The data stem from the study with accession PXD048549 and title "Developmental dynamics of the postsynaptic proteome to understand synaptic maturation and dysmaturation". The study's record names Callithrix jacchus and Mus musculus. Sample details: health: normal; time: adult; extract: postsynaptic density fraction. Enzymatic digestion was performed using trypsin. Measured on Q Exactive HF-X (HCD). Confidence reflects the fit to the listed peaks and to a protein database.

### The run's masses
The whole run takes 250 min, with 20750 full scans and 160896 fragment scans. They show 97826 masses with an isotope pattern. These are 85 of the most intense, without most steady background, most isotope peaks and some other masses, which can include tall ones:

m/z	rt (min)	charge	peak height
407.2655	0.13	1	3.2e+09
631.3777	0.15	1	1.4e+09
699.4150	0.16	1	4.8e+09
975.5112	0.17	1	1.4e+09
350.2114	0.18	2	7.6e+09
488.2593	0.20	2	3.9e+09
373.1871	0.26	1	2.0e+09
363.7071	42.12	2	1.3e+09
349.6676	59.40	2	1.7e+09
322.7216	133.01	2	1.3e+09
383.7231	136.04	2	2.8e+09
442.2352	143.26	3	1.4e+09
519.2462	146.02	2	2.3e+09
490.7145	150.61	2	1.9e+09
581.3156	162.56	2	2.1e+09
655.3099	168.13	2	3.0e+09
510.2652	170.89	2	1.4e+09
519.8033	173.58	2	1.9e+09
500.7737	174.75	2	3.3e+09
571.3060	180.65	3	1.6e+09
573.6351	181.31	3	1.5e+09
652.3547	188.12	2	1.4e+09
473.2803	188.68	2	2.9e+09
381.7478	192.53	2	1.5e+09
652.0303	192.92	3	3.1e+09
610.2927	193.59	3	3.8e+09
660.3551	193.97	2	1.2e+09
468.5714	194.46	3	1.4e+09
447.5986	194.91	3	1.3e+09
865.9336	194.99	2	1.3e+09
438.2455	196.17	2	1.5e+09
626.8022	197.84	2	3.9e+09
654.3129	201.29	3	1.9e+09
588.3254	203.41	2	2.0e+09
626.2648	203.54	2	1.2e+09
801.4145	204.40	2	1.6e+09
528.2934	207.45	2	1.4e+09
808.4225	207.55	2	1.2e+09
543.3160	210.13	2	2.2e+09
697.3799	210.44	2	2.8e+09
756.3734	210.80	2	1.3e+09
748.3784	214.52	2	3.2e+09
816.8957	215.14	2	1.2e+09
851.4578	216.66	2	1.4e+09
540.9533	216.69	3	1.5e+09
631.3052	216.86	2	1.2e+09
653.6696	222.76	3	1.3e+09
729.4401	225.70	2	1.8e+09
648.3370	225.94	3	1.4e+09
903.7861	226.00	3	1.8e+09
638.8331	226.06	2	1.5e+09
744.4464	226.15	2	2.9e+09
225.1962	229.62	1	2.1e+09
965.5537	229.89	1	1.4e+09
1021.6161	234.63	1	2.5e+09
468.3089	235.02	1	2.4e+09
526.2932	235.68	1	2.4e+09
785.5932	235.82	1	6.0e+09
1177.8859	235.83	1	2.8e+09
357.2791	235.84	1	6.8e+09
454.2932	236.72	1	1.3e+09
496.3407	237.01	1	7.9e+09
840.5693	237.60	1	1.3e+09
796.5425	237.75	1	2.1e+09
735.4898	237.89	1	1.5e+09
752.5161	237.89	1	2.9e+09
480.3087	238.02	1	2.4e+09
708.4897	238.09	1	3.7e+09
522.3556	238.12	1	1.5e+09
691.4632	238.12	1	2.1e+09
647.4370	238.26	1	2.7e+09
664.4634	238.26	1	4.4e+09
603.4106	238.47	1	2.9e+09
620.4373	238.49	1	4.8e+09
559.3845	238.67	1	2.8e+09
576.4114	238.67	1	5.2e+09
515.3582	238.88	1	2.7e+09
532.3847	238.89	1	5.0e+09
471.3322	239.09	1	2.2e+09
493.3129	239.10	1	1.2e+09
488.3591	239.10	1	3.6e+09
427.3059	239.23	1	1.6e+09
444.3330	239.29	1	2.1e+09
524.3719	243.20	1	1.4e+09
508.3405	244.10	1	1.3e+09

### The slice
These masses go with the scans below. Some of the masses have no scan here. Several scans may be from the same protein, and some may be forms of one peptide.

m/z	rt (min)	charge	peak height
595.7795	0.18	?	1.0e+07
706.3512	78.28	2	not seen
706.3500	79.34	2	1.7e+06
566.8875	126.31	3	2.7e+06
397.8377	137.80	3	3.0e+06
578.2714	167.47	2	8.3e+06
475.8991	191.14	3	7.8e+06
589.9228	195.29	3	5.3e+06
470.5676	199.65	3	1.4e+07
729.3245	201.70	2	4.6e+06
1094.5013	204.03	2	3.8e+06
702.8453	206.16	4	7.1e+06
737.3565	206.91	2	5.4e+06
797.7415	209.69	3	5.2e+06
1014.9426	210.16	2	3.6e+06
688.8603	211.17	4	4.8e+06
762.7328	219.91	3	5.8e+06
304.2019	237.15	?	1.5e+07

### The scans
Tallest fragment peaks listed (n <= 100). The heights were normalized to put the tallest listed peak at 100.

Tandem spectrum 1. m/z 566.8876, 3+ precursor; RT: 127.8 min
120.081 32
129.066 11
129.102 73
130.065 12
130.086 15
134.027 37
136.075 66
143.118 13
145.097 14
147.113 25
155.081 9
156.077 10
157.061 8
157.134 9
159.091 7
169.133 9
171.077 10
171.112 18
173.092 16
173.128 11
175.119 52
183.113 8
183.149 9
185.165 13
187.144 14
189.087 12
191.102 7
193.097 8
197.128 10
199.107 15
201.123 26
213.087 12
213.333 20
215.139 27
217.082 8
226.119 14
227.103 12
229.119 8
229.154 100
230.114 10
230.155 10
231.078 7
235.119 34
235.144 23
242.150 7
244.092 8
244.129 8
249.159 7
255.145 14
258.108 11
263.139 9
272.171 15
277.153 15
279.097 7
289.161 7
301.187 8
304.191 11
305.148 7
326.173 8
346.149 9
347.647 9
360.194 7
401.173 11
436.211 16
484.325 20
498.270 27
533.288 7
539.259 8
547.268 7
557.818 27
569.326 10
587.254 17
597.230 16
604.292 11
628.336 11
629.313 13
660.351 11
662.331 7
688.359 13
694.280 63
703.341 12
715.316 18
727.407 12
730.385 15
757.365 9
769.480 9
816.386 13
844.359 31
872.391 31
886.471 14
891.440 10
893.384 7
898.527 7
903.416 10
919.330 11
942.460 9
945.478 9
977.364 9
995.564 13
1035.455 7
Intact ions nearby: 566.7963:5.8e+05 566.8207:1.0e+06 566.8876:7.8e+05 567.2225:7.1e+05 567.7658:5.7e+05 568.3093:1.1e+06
Leading candidate: RDEWQEC(cm)PC(cm)SSSR
Confidence: 99%
Other contenders: -
What each peak is: 175.119 [y1 +R], 436.211 [y4 +SSS], 597.230 [y5 +C(cm)], 694.280 [y6 +P], 347.647 [y6(2+)], 401.173 [b3 +RDE], 587.254 [b4 +W], 715.316 [b5 +Q], 844.359 [b6 +E], 159.091 [imm(W)]

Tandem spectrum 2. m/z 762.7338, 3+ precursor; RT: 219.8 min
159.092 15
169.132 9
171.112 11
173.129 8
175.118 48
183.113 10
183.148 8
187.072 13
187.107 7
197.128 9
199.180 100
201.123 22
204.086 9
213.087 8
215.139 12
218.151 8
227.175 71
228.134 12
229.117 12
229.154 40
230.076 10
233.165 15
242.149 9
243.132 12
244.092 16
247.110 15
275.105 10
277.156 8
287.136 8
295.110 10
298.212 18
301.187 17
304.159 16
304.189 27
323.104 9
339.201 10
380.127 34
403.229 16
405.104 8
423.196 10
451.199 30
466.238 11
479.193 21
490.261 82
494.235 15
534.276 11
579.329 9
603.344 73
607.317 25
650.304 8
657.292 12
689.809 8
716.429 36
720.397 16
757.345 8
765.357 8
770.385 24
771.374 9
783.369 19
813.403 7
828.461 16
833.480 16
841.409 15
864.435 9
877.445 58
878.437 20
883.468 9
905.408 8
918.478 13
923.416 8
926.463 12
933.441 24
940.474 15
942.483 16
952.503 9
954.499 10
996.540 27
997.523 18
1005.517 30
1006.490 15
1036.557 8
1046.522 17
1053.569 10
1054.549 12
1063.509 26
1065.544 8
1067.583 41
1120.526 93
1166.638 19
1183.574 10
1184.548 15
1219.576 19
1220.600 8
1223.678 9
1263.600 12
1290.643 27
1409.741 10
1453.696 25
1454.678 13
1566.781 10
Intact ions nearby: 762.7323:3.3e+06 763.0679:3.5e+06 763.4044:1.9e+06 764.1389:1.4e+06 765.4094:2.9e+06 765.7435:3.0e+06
Leading candidate: LLALDGHLYAVGGEC(cm)LLSVER
Confidence: 99%
Other contenders: -
What each peak is: 175.118 [y1 +R], 304.159 [y2 +E], 403.229 [y3 +V], 490.261 [y4 +S], 603.344 [y5 +L], 716.429 [y6 +L], 877.445 [y7 +C(cm)], 1006.490 [y8 +E], 1063.509 [y9 +G], 1120.526 [y10 +G], 1290.643 [y12 +AV], 1453.696 [y13 +Y], 1566.781 [y14 +L], 227.175 [b2 +LL], 298.212 [b3 +A], 720.397 [b7], 833.480 [b8 +L], 996.540 [b9 +Y], 1067.583 [b10 +A], 1223.678 [b12 +VG], 1409.741 [b14 +GE], 942.483 [b18(2+)], 287.136 [y2-NH3], 199.180 [a2], 171.112 [int. AV], 173.129 [int. LS-CO], 183.113 [int. LS-H2O], 187.072 [int. GE], 187.107 [int. SV], 201.123 [int. LS], 228.134 [int. AVG], 229.117 [int. LD], 244.092 [int. GGE], 247.110 [int. C(cm)L-CO], 275.105 [int. C(cm)L], 277.156 [int. LY], 405.104 [int. GGEC(cm)], 423.196 [int. LDGH]

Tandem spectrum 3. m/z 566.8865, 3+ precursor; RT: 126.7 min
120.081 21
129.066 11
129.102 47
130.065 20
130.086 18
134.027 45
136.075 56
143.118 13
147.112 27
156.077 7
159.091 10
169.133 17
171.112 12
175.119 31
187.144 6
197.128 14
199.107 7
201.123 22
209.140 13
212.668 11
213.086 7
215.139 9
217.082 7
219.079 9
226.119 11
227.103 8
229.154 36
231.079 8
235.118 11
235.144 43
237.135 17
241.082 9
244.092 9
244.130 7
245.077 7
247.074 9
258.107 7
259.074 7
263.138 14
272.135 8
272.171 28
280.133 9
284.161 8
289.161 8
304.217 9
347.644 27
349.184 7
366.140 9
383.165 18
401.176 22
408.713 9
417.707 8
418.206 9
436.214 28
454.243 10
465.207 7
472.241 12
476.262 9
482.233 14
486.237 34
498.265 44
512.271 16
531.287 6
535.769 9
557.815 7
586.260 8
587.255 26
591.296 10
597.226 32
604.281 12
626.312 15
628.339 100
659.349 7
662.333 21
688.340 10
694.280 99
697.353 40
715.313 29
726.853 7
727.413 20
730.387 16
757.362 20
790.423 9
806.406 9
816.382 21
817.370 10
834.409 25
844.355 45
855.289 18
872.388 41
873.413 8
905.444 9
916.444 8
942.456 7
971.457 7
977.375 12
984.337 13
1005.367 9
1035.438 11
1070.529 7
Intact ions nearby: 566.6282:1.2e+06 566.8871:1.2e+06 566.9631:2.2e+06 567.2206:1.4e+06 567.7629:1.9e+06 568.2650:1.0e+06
The same precursor as scan 1. Shared peaks include scan 1's b4, b5, b6, y1, y4, y5, y6 and y6(2+).
Leading candidate: RDEWQEC(cm)PC(cm)SSSR
Confidence: 99%
Other contenders: -
What each peak is: 175.119 [y1 +R], 349.184 [y3 +SS], 436.214 [y4 +S], 597.226 [y5 +C(cm)], 694.280 [y6 +P], 347.644 [y6(2+)], 855.289 [y7 +C(cm)], 984.337 [y8 +E], 272.135 [b2 +RD], 401.176 [b3 +E], 587.255 [b4 +W], 715.313 [b5 +Q], 844.355 [b6 +E], 1005.367 [b7 +C(cm)], 418.206 [y4-H2O], 383.165 [b3-H2O], 977.375 [a7], 159.091 [imm(W)]

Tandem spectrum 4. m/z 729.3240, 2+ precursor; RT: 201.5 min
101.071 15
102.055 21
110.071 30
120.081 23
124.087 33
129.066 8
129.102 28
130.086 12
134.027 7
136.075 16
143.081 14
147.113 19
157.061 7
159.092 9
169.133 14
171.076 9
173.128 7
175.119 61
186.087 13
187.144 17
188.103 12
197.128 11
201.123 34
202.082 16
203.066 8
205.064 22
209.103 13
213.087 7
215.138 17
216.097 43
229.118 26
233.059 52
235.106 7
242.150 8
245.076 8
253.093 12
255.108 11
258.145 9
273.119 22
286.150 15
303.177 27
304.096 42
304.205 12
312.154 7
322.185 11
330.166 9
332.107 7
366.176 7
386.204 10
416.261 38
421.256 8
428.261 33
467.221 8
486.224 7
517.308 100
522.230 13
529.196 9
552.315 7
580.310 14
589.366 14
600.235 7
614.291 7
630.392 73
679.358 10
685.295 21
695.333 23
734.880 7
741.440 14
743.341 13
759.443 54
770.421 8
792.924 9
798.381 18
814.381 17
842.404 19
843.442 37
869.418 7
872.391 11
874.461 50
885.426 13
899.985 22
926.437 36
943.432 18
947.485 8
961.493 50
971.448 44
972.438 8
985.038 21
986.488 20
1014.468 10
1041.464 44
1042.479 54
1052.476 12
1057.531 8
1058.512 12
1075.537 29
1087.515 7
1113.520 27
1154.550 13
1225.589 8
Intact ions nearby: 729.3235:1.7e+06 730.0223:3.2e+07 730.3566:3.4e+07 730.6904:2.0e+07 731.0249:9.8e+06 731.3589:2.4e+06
Leading candidate: C(cm)AALDGAIYC(cm)VSR
Confidence: 99%
Other contenders: -
What each peak is: 175.119 [y1 +R], 522.230 [y4 +C(cm)VS], 685.295 [y5 +Y], 798.381 [y6 +I], 869.418 [y7 +A], 926.437 [y8 +G], 1041.464 [y9 +D], 1154.550 [y10 +L], 1225.589 [y11 +A], 233.059 [b2 +C(cm)A], 304.096 [b3 +A], 134.027 [a1], 205.064 [a2], 136.075 [imm(Y)]

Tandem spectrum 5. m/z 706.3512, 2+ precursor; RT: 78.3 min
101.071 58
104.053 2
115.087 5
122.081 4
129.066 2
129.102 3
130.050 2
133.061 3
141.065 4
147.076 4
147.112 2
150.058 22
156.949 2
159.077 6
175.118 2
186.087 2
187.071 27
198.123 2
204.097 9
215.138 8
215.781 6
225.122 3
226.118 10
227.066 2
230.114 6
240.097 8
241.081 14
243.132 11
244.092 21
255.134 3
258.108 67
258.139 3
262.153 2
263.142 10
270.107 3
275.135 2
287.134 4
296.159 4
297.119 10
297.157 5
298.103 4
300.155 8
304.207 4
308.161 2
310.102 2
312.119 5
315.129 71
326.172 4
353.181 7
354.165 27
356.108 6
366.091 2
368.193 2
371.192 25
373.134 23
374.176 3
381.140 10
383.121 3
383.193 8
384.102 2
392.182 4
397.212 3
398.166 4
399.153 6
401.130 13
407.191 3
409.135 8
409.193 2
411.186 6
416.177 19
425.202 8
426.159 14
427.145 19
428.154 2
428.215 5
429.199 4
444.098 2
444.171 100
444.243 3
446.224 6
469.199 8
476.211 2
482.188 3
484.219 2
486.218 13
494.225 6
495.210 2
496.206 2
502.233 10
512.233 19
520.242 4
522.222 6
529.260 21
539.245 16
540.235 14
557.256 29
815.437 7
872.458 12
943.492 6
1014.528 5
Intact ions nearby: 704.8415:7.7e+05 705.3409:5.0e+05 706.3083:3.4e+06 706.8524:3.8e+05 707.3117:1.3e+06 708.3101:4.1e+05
Leading candidate: GDPQAAGPGGGVSVSR
Confidence: 90%
Other contenders: -
What each peak is: 175.118 [y1 +R], 262.153 [y2 +S], 815.437 [y9], 872.458 [y10 +G], 943.492 [y11 +A], 1014.528 [y12 +A], 270.107 [b3 +GDP], 398.166 [b4 +Q], 469.199 [b5 +A], 540.235 [b6 +A], 428.215 [y10-NH3(2+)], 381.140 [b4-NH3], 522.222 [b6-H2O], 101.071 [imm(Q)]

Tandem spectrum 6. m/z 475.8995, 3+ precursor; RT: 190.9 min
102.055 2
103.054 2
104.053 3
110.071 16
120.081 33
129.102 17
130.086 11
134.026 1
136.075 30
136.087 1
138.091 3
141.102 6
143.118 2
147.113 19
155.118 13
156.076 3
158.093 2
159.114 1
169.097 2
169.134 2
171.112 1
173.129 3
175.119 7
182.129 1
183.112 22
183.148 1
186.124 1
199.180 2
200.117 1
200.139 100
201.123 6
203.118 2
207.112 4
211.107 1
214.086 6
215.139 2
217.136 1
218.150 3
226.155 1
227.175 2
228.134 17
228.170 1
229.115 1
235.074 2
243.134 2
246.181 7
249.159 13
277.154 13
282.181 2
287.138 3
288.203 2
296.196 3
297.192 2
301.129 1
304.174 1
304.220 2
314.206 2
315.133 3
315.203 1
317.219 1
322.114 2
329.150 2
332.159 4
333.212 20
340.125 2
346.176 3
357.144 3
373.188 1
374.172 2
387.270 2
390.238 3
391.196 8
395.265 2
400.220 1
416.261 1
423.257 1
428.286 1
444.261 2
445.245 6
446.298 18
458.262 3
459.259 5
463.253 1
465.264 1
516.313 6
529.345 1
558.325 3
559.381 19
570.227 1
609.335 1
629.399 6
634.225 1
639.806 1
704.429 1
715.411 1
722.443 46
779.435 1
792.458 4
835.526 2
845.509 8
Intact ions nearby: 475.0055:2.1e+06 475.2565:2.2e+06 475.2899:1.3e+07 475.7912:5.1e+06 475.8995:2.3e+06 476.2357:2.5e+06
Leading candidate: FM(ox)SDHYLEVLR
Confidence: 99%
Other contenders: -
What each peak is: 175.119 [y1 +R], 288.203 [y2 +L], 387.270 [y3 +V], 516.313 [y4 +E], 629.399 [y5 +L], 315.203 [y5(2+)], 792.458 [y6 +Y], 465.264 [y7(2+) +H], 639.806 [y10(2+) +M(ox)SD], 634.225 [b5], 158.093 [y1-NH3], 570.227 [b5-CH4SO], 102.055 [imm(E)], 104.053 [imm(M)], 110.071 [imm(H)], 120.081 [imm(F)], 136.075 [imm(Y)]
Further peaks fit a co-eluting peptide: NLYIISVK [z=2] - 147.113 [y1], 228.134 [b2], 246.181 [y2], 333.212 [y3], 391.196 [b3], 446.298 [y4], 559.381 [y5], 722.443 [y6], 835.526 [y7]

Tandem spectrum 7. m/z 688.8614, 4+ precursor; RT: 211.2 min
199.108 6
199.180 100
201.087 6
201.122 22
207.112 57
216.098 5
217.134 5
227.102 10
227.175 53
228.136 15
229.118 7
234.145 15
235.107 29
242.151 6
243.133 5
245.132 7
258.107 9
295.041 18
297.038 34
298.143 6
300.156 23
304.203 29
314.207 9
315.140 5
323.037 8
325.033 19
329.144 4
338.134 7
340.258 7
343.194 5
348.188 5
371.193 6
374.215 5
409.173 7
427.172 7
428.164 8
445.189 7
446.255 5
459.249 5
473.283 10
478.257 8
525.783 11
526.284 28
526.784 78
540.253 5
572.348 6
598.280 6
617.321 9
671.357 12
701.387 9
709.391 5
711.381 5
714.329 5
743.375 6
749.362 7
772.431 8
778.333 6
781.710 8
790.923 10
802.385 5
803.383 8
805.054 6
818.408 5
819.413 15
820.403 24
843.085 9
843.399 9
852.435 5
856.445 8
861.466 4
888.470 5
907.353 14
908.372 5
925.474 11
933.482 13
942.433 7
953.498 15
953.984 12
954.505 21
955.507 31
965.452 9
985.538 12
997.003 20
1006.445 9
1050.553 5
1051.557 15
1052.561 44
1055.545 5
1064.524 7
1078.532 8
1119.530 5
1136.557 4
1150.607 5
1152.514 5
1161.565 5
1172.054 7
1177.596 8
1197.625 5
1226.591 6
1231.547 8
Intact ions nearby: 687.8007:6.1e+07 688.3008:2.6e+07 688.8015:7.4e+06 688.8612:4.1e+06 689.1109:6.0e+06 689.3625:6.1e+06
Leading candidate: LLLADAYSGHMAGVRPDNVAEVVAGAR
Confidence: 99%
Other contenders: -
What each peak is: 374.215 [y4], 473.283 [y5 +V], 572.348 [y6 +V], 701.387 [y7 +E], 772.431 [y8 +A], 985.538 [y10 +NV], 1197.625 [y12 +PD], 790.923 [y16(2+)], 856.445 [y17(2+) +M], 953.498 [y19(2+) +GH], 997.003 [y20(2+) +S], 1078.532 [y21(2+) +Y], 805.054 [y24(3+) +ADA], 227.175 [b2 +LL], 340.258 [b3 +L], 818.408 [b16-NH3(2+)], 199.180 [a2], 228.136 [int. AGV], 258.107 [int. ADA], 300.156 [int. LAD], 329.144 [int. DNV], 371.193 [int. LADA]

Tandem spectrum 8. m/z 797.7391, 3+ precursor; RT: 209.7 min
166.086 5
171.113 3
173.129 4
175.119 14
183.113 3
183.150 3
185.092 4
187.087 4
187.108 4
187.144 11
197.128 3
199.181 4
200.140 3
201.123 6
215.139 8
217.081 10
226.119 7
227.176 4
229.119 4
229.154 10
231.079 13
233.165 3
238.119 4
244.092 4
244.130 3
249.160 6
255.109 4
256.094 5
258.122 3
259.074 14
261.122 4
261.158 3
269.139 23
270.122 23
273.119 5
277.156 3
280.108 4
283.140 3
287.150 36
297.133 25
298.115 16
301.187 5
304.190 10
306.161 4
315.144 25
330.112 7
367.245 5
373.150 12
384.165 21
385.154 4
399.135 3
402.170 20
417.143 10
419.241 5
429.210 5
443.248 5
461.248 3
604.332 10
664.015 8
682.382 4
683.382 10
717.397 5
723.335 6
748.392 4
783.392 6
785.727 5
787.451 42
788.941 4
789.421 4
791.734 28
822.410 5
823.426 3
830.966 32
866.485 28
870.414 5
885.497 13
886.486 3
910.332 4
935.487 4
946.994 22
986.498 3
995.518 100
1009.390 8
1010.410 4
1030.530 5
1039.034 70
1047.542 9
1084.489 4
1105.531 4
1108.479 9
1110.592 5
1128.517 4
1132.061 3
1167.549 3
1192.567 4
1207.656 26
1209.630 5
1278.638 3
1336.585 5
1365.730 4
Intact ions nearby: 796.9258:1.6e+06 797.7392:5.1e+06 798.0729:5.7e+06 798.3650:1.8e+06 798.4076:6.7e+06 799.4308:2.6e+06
Leading candidate: QWSPC(cm)ASPLRPPGAPAGLQPFR
Confidence: 99%
Other contenders: -
What each peak is: 175.119 [y1 +R], 419.241 [y3 +PF], 717.397 [y6 +GLQ], 885.497 [y8 +PA], 443.248 [y8(2+)], 1110.592 [y11 +PGA], 1207.656 [y12 +P], 604.332 [y12(2+)], 682.382 [y13(2+) +R], 787.451 [y15(2+) +PL], 830.966 [y16(2+) +S], 866.485 [y17(2+) +A], 946.994 [y18(2+) +C(cm)], 995.518 [y19(2+) +P], 664.015 [y19(3+)], 1039.034 [y20(2+) +S], 315.144 [b2 +QW], 1030.530 [y20-NH3(2+)], 297.133 [b2-H2O], 298.115 [b2-NH3], 384.165 [b3-H2O], 385.154 [b3-NH3], 287.150 [a2], 791.734 [prec-H2O(3+)], 171.113 [int. GL], 185.092 [int. SP], 226.119 [int. QP], 231.079 [int. PC(cm)-CO], 259.074 [int. PC(cm)], 330.112 [int. PC(cm)A], 367.245 [int. PLR], 417.143 [int. SPC(cm)A]

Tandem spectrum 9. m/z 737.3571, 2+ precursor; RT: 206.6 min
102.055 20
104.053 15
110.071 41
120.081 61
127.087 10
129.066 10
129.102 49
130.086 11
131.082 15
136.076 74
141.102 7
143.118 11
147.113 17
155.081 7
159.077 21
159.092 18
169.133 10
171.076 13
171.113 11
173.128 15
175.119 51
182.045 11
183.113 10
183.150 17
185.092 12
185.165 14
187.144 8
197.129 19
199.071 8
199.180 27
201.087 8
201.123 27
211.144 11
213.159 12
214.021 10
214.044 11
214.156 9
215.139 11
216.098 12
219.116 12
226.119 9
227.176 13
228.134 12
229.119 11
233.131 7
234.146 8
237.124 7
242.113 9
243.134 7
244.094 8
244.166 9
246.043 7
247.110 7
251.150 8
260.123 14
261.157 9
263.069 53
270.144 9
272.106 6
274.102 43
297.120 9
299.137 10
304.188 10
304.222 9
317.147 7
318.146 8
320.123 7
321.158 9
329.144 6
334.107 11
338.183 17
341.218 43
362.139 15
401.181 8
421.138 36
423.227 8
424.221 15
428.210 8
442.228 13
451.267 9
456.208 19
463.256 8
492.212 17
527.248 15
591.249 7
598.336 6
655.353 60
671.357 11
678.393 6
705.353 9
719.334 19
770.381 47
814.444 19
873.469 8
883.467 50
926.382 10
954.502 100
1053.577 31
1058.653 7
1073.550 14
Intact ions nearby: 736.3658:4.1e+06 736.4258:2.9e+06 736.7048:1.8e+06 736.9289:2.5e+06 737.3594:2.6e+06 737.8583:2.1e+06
Leading candidate: SADM(ox)VALDGFIYR
Confidence: 80%
Other contenders: SADM(ox)VALDGFLYR, probability 20%
What each peak is, taking the likeliest candidate: 175.119 [y1 +R], 338.183 [y2 +Y], 451.267 [y3 +I], 598.336 [y4 +F], 655.353 [y5 +G], 770.381 [y6 +D], 883.467 [y7 +L], 954.502 [y8 +A], 1053.577 [y9 +V], 159.077 [b2 +SA], 274.102 [b3 +D], 421.138 [b4 +M(ox)], 591.249 [b6 +VA], 321.158 [y2-NH3], 456.208 [b5-CH4SO], 527.248 [b6-CH4SO], 131.082 [a2], 705.353 [prec-CH4SO(2+)], 318.146 [int. M(ox)VA], 320.123 [int. DGF], 334.107 [int. ADM(ox)], 362.139 [int. DM(ox)V], 424.221 [int. FIY], 104.053 [imm(M)], 120.081 [imm(F)], 136.076 [imm(Y)]

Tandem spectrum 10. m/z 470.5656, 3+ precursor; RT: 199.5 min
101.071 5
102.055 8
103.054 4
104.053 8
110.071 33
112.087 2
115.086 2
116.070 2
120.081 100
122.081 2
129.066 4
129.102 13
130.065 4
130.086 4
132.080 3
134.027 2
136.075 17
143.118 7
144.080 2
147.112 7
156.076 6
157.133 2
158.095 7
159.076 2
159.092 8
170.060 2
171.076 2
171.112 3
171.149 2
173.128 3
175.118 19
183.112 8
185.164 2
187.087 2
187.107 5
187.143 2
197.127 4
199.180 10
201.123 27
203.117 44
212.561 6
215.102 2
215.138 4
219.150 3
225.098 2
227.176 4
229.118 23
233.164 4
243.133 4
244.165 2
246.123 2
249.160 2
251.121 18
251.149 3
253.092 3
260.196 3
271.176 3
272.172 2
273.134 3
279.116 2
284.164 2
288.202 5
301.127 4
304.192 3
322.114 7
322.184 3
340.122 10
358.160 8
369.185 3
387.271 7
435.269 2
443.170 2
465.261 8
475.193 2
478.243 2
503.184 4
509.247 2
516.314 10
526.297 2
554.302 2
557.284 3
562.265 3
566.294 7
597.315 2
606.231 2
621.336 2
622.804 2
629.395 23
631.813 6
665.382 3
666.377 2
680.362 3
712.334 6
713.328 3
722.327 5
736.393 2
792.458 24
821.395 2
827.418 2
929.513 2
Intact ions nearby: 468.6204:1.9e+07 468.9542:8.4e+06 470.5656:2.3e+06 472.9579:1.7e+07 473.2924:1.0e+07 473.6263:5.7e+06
Against scan 6, the neutral mass is about 16.00 Da lighter. Shared peaks include scan 6's y1, y2, y3, y4, y5, y6 and y7(2+). Shifted by that mass, divided by the ion's charge: that scan's y10(2+) to 631.813.
Leading candidate: FMSDHYLEVLR
Confidence: 99%
Other contenders: -
What each peak is: 175.118 [y1 +R], 288.202 [y2 +L], 387.271 [y3 +V], 516.314 [y4 +E], 629.395 [y5 +L], 792.458 [y6 +Y], 929.513 [y7 +H], 465.261 [y7(2+)], 566.294 [y9(2+) +SD], 631.813 [y10(2+) +M], 279.116 [b2 +FM], 158.095 [y1-NH3], 271.176 [y2-NH3], 557.284 [y9-H2O(2+)], 622.804 [y10-H2O(2+)], 251.121 [a2], 201.123 [int. EV-CO], 215.138 [int. LE-CO], 225.098 [int. DH-CO], 229.118 [int. EV], 243.133 [int. LE], 253.092 [int. DH], 273.134 [int. HY-CO], 301.127 [int. HY], 322.114 [int. SDH-H2O], 340.122 [int. SDH], 503.184 [int. SDHY], 102.055 [imm(E)], 104.053 [imm(M)], 110.071 [imm(H)], 112.087 [imm(R-NH3)], 120.081 [imm(F)], 136.075 [imm(Y)]

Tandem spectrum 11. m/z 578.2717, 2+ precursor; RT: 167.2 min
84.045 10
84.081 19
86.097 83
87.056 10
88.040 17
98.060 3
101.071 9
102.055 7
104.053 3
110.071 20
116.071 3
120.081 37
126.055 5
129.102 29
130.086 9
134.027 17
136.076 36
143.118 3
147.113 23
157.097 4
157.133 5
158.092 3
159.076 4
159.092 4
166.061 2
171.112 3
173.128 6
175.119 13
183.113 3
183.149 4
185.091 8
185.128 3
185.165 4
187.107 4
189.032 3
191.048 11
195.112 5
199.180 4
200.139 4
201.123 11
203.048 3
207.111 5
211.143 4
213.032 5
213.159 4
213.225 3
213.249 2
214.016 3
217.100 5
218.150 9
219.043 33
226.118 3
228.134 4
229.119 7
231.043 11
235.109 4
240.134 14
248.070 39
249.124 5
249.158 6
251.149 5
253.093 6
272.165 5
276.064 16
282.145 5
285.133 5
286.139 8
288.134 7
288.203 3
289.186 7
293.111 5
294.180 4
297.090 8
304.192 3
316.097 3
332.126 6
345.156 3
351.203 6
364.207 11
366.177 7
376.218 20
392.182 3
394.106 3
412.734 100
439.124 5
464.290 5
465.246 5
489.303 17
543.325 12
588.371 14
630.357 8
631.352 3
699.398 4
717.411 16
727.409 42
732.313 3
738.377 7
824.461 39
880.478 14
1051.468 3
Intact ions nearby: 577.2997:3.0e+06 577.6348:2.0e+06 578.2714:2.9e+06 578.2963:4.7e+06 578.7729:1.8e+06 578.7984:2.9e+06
Leading candidate: NC(cm)YEVLSAAK
Confidence: 99%
Other contenders: -
What each peak is: 147.113 [y1 +K], 218.150 [y2 +A], 289.186 [y3 +A], 376.218 [y4 +S], 489.303 [y5 +L], 588.371 [y6 +V], 717.411 [y7 +E], 880.478 [y8 +Y], 276.064 [b2 +NC(cm)], 439.124 [b3 +Y], 129.102 [y1-H2O], 130.086 [y1-NH3], 200.139 [y2-H2O], 201.123 [y2-NH3], 699.398 [y7-H2O], 87.056 [a1], 248.070 [a2], 392.182 [int. YEV], 84.045 [imm(E-H2O)], 84.081 [imm(K-NH3)], 86.097 [imm(L/I)], 102.055 [imm(E)], 136.076 [imm(Y)]

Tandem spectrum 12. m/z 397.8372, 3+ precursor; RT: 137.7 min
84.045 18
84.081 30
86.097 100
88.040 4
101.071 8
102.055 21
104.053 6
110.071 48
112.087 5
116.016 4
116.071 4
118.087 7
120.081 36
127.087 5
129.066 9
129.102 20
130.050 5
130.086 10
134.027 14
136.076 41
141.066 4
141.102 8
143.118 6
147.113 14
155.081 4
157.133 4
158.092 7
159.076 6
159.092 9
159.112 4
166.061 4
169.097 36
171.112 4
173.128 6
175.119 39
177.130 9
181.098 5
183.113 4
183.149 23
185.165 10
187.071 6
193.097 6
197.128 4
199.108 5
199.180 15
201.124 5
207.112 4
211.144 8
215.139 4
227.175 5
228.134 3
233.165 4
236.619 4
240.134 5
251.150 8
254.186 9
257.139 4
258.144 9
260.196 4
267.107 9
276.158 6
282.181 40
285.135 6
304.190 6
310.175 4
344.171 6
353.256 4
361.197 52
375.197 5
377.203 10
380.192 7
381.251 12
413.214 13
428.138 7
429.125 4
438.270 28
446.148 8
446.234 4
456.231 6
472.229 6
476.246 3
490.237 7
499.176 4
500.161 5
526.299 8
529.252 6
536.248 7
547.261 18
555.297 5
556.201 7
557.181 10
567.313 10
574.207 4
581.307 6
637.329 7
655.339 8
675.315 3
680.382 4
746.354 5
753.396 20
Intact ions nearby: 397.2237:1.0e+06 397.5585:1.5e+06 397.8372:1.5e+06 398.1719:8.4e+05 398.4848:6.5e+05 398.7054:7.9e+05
Leading candidate: C(cm)FHAGAGEWR
Confidence: 99%
Other contenders: -
What each peak is: 175.119 [y1 +R], 361.197 [y2 +W], 490.237 [y3 +E], 547.261 [y4 +G], 675.315 [y6 +GA], 746.354 [y7 +A], 446.148 [b3 +C(cm)FH], 574.207 [b5 +AG], 158.092 [y1-NH3], 344.171 [y2-NH3], 472.229 [y3-H2O], 236.619 [y3-H2O(2+)], 529.252 [y4-H2O], 428.138 [b3-H2O], 499.176 [b4-H2O], 556.201 [b5-H2O], 134.027 [a1], 84.045 [imm(E-H2O)], 102.055 [imm(E)], 110.071 [imm(H)], 112.087 [imm(R-NH3)], 120.081 [imm(F)], 159.092 [imm(W)]

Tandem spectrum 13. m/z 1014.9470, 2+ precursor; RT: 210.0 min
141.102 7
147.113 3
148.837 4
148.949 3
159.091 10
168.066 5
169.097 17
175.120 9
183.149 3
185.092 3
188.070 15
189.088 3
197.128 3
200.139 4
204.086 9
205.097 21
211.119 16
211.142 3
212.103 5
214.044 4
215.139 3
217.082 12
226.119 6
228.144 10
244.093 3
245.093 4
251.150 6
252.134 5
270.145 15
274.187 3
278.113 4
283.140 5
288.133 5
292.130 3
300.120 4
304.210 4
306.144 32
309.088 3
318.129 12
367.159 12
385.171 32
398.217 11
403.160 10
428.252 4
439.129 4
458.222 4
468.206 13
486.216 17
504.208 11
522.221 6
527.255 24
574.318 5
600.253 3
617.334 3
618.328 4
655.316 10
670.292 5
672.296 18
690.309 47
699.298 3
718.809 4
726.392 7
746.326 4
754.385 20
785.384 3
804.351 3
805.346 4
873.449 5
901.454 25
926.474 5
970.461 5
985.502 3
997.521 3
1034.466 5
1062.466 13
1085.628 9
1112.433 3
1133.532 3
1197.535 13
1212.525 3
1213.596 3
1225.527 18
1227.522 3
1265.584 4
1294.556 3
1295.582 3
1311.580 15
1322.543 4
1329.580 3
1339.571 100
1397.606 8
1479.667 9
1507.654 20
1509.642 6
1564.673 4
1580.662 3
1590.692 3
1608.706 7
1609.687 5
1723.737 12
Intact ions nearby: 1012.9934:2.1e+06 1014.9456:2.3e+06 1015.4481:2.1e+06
Leading candidate: ARPSDQVFC(cm)YNPATDTW
Confidence: 99%
Other contenders: -
What each peak is: 205.097 [y1 +W], 306.144 [y2 +T], 522.221 [y4 +TD], 690.309 [y6 +PA], 804.351 [y7 +N], 228.144 [b2 +AR], 527.255 [b5 +PSD], 655.316 [b6 +Q], 754.385 [b7 +V], 901.454 [b8 +F], 1062.466 [b9 +C(cm)], 1225.527 [b10 +Y], 1339.571 [b11 +N], 670.292 [b11(2+)], 718.809 [b12(2+) +P], 1507.654 [b13 +A], 1608.706 [b14 +T], 1723.737 [b15 +D], 288.133 [y2-H2O], 403.160 [y3-H2O], 504.208 [y4-H2O], 672.296 [y6-H2O], 211.119 [b2-NH3], 1322.543 [b11-NH3], 1590.692 [b14-H2O], 726.392 [a7], 1034.466 [a9], 1197.535 [a10], 1311.580 [a11], 1479.667 [a13], 141.102 [int. PA-CO], 169.097 [int. PA], 185.092 [int. PS], 189.088 [int. TD-CO], 212.103 [int. NP], 217.082 [int. TD], 244.093 [int. DQ], 252.134 [int. PAT-H2O], 270.145 [int. PAT], 278.113 [int. YN], 283.140 [int. NPA], 300.120 [int. PSD], 309.088 [int. FC(cm)], 318.129 [int. TDT], 385.171 [int. PATD], 439.129 [int. C(cm)YN], 486.216 [int. PATDT], 159.091 [imm(W)]

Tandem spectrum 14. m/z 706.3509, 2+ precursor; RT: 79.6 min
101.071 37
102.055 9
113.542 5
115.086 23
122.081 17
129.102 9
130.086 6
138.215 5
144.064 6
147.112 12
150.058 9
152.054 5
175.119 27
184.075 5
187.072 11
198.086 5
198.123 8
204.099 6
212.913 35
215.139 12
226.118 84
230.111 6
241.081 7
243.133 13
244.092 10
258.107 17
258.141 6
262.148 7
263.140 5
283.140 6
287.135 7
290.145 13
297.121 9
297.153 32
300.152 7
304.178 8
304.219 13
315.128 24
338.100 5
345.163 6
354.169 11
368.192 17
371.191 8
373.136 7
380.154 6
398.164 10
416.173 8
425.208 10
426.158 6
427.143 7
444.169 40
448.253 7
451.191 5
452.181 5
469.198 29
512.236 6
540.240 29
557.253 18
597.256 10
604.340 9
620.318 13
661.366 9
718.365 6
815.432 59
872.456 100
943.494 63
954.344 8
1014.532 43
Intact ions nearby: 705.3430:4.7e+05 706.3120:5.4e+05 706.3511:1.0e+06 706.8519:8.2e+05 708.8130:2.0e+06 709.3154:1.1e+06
The same precursor as scan 5. Recurring here: scan 5's b5, b6, y1, y2, y9, y10, y11 and y12.
Leading candidate: GDPQAAGPGGGVSVSR
Confidence: 99%
Other contenders: -
What each peak is: 175.119 [y1 +R], 262.148 [y2 +S], 448.253 [y4 +SV], 604.340 [y6 +GV], 661.366 [y7 +G], 815.432 [y9 +PG], 872.456 [y10 +G], 943.494 [y11 +A], 1014.532 [y12 +A], 620.318 [y14(2+) +PQ], 398.164 [b4], 469.198 [b5 +A], 540.240 [b6 +A], 597.256 [b7 +G], 380.154 [b4-H2O], 451.191 [b5-H2O], 452.181 [b5-NH3], 226.118 [int. AGP], 283.140 [int. AGPG], 297.153 [int. PQA], 368.192 [int. PQAA], 101.071 [imm(Q)]

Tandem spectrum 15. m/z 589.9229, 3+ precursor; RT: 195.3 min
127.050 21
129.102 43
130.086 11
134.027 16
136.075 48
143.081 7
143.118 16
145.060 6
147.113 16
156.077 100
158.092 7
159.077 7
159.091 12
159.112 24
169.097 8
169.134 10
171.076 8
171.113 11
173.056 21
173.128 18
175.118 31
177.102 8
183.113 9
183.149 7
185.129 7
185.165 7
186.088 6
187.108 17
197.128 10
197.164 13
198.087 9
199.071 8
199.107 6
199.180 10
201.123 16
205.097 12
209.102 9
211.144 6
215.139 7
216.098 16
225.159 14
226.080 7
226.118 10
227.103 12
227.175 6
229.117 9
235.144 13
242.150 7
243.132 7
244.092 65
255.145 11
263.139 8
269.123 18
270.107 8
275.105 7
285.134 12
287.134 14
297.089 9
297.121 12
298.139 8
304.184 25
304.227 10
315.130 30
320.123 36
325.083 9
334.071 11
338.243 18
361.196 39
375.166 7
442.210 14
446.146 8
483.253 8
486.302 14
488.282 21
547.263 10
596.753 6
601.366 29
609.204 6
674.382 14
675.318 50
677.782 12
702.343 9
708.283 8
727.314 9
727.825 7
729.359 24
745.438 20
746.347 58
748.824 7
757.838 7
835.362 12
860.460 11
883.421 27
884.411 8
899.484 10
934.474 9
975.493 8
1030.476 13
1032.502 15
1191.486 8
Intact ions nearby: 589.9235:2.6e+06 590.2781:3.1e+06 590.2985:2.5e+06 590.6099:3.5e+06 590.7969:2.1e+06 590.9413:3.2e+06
Compared with scan 12, this peptide measures about 576.26 Da heavier. Recurring here: that scan's y1, y2, y4, y6 and y7.
Leading candidate: GDAAVYC(cm)FHAGAGEWR
Confidence: 99%
Other contenders: -
What each peak is: 175.118 [y1 +R], 361.196 [y2 +W], 547.263 [y4 +GE], 675.318 [y6 +GA], 746.347 [y7 +A], 883.421 [y8 +H], 442.210 [y8(2+)], 1030.476 [y9 +F], 1191.486 [y10 +C(cm)], 677.782 [y11(2+) +Y], 727.314 [y12(2+) +V], 173.056 [b2 +GD], 244.092 [b3 +A], 315.130 [b4 +A], 158.092 [y1-NH3], 226.080 [b3-H2O], 297.121 [b4-H2O], 145.060 [a2], 216.098 [a3], 287.134 [a4], 186.088 [int. GAG], 242.150 [int. AAV], 446.146 [int. C(cm)FH], 136.075 [imm(Y)], 159.091 [imm(W)]

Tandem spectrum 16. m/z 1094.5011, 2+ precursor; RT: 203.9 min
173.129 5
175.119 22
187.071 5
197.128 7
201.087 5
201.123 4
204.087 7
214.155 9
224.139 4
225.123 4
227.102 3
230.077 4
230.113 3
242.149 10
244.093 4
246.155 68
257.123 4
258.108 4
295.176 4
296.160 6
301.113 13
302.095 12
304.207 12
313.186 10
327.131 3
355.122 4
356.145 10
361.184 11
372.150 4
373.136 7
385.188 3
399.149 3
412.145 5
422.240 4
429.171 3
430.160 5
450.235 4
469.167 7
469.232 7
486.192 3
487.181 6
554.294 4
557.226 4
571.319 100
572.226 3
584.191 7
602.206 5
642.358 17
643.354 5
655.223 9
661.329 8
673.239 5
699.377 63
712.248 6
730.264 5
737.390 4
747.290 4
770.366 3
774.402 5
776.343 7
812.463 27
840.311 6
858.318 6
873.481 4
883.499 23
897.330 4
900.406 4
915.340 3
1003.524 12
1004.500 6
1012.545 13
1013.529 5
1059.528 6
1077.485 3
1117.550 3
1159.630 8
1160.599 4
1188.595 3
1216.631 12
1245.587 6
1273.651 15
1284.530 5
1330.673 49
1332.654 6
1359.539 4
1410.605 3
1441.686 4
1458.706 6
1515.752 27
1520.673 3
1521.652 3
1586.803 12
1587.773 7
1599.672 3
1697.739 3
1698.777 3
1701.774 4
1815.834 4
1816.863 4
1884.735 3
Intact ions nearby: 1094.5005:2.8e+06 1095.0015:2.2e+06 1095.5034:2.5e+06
Leading candidate: DGEAGGDAGQGGGFEALGAPLDAR
Confidence: 99%
Other contenders: -
What each peak is: 175.119 [y1 +R], 246.155 [y2 +A], 361.184 [y3 +D], 571.319 [y5 +PL], 642.358 [y6 +A], 699.377 [y7 +G], 812.463 [y8 +L], 883.499 [y9 +A], 1012.545 [y10 +E], 1159.630 [y11 +F], 1216.631 [y12 +G], 1273.651 [y13 +G], 1330.673 [y14 +G], 1458.706 [y15 +Q], 1515.752 [y16 +G], 1586.803 [y17 +A], 1815.834 [y20 +GGD], 302.095 [b3 +DGE], 373.136 [b4 +A], 430.160 [b5 +G], 487.181 [b6 +G], 602.206 [b7 +D], 673.239 [b8 +A], 730.264 [b9 +G], 858.318 [b10 +Q], 915.340 [b11 +G], 554.294 [y5-NH3], 1441.686 [y15-NH3], 355.122 [b4-H2O], 412.145 [b5-H2O], 469.167 [b6-H2O], 584.191 [b7-H2O], 655.223 [b8-H2O], 712.248 [b9-H2O], 840.311 [b10-H2O], 897.330 [b11-H2O], 1599.672 [b19-H2O], 187.071 [int. GE], 201.087 [int. EA], 230.077 [int. GGD], 244.093 [int. GDA], 257.123 [int. AGQ], 258.108 [int. GEA], 301.113 [int. AGGD], 372.150 [int. DAGQ]
Further peaks fit a co-eluting peptide: QLAPGMVQQMQSVC(cm)SDC(cm)NGEGEVINEKDR [z=3] - 242.149 [b2], 313.186 [b3], 661.329 [y5], 873.481 [y7], 1520.673 [y13]

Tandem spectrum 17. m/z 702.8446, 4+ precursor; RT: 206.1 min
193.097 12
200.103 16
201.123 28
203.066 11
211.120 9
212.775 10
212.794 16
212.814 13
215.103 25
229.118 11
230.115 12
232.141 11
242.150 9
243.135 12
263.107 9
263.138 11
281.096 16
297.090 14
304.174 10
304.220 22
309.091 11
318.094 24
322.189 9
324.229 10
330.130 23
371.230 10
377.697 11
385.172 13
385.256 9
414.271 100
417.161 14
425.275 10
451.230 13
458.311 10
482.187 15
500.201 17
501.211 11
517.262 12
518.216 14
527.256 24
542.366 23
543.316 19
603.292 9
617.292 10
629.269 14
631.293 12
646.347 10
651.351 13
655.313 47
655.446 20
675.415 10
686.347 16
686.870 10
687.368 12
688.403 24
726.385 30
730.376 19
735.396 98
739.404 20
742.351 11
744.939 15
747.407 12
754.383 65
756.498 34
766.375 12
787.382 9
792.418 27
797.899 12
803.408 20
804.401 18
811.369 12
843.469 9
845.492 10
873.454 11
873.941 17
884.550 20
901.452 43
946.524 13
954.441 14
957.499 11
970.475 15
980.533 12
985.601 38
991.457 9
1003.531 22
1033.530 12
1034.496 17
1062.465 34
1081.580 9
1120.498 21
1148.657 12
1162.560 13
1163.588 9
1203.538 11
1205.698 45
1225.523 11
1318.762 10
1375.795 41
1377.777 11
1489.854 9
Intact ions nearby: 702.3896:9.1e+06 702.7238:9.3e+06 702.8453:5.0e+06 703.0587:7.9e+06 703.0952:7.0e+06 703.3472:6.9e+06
Against scan 13, the neutral mass is about 779.47 Da heavier. Recurring here: scan 13's b5, b6, b7, b8, b9 and b10.
Leading candidate: ARPSDQVFC(cm)YNPATDTWSAVRPLR
Confidence: 90%
Other contenders: -
What each peak is: 385.256 [y3 +PLR], 543.316 [y9(2+)], 651.351 [y11(2+) +TD], 686.870 [y12(2+) +A], 735.396 [y13(2+) +P], 792.418 [y14(2+) +N], 873.941 [y15(2+) +Y], 527.256 [b5], 655.313 [b6 +Q], 754.383 [b7 +V], 377.697 [b7(2+)], 901.452 [b8 +F], 451.230 [b8(2+)], 1062.465 [b9 +C(cm)], 1225.523 [b10 +Y], 726.385 [y13-H2O(2+)], 211.120 [b2-NH3], 1203.538 [b21-H2O(2+)], 873.454 [a8], 385.172 [int. PATD], 687.368 [y12(2+) M+1]

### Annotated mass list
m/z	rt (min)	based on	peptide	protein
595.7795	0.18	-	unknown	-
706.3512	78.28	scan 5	GDPQAAGPGGGVSVSR	KBTBD11
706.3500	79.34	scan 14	GDPQAAGPGGGVSVSR	KBTBD11
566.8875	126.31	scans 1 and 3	RDEWQEC(cm)PC(cm)SSSR	KBTBD11
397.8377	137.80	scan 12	C(cm)FHAGAGEWR	KBTBD11
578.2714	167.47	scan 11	NC(cm)YEVLSAAK	KBTBD11
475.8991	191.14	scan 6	FM(ox)SDHYLEVLR	KBTBD11
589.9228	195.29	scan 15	GDAAVYC(cm)FHAGAGEWR	KBTBD11
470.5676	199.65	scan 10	FMSDHYLEVLR	KBTBD11
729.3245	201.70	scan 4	C(cm)AALDGAIYC(cm)VSR	KBTBD11
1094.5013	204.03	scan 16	DGEAGGDAGQGGGFEALGAPLDAR	KBTBD11
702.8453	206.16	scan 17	ARPSDQVFC(cm)YNPATDTWSAVRPLR	KBTBD11
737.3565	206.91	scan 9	SADM(ox)VALDGFIYR (I or L uncertain)	KBTBD11
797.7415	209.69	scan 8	QWSPC(cm)ASPLRPPGAPAGLQPFR	KBTBD11
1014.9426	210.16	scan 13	ARPSDQVFC(cm)YNPATDTW	KBTBD11
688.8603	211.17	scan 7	LLLADAYSGHMAGVRPDNVAEVVAGAR	KBTBD11
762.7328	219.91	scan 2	LLALDGHLYAVGGEC(cm)LLSVER	KBTBD11
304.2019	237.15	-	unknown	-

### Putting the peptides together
- Scans 1, 2, 3, 4, 5, 6, 7, 8, 9, 10, 11, 12, 13, 14, 15, 16 and 17: 14 peptides of Kelch repeat and BTB domain containing 11 (KBTBD11, A0A8I3XE73). These scans cover residues 193-219, 242-251, 265-275, 330-345, 383-406, 414-434, 484-496, 499-511, 519-534, 541-575 and 586-609 of its 630 residues.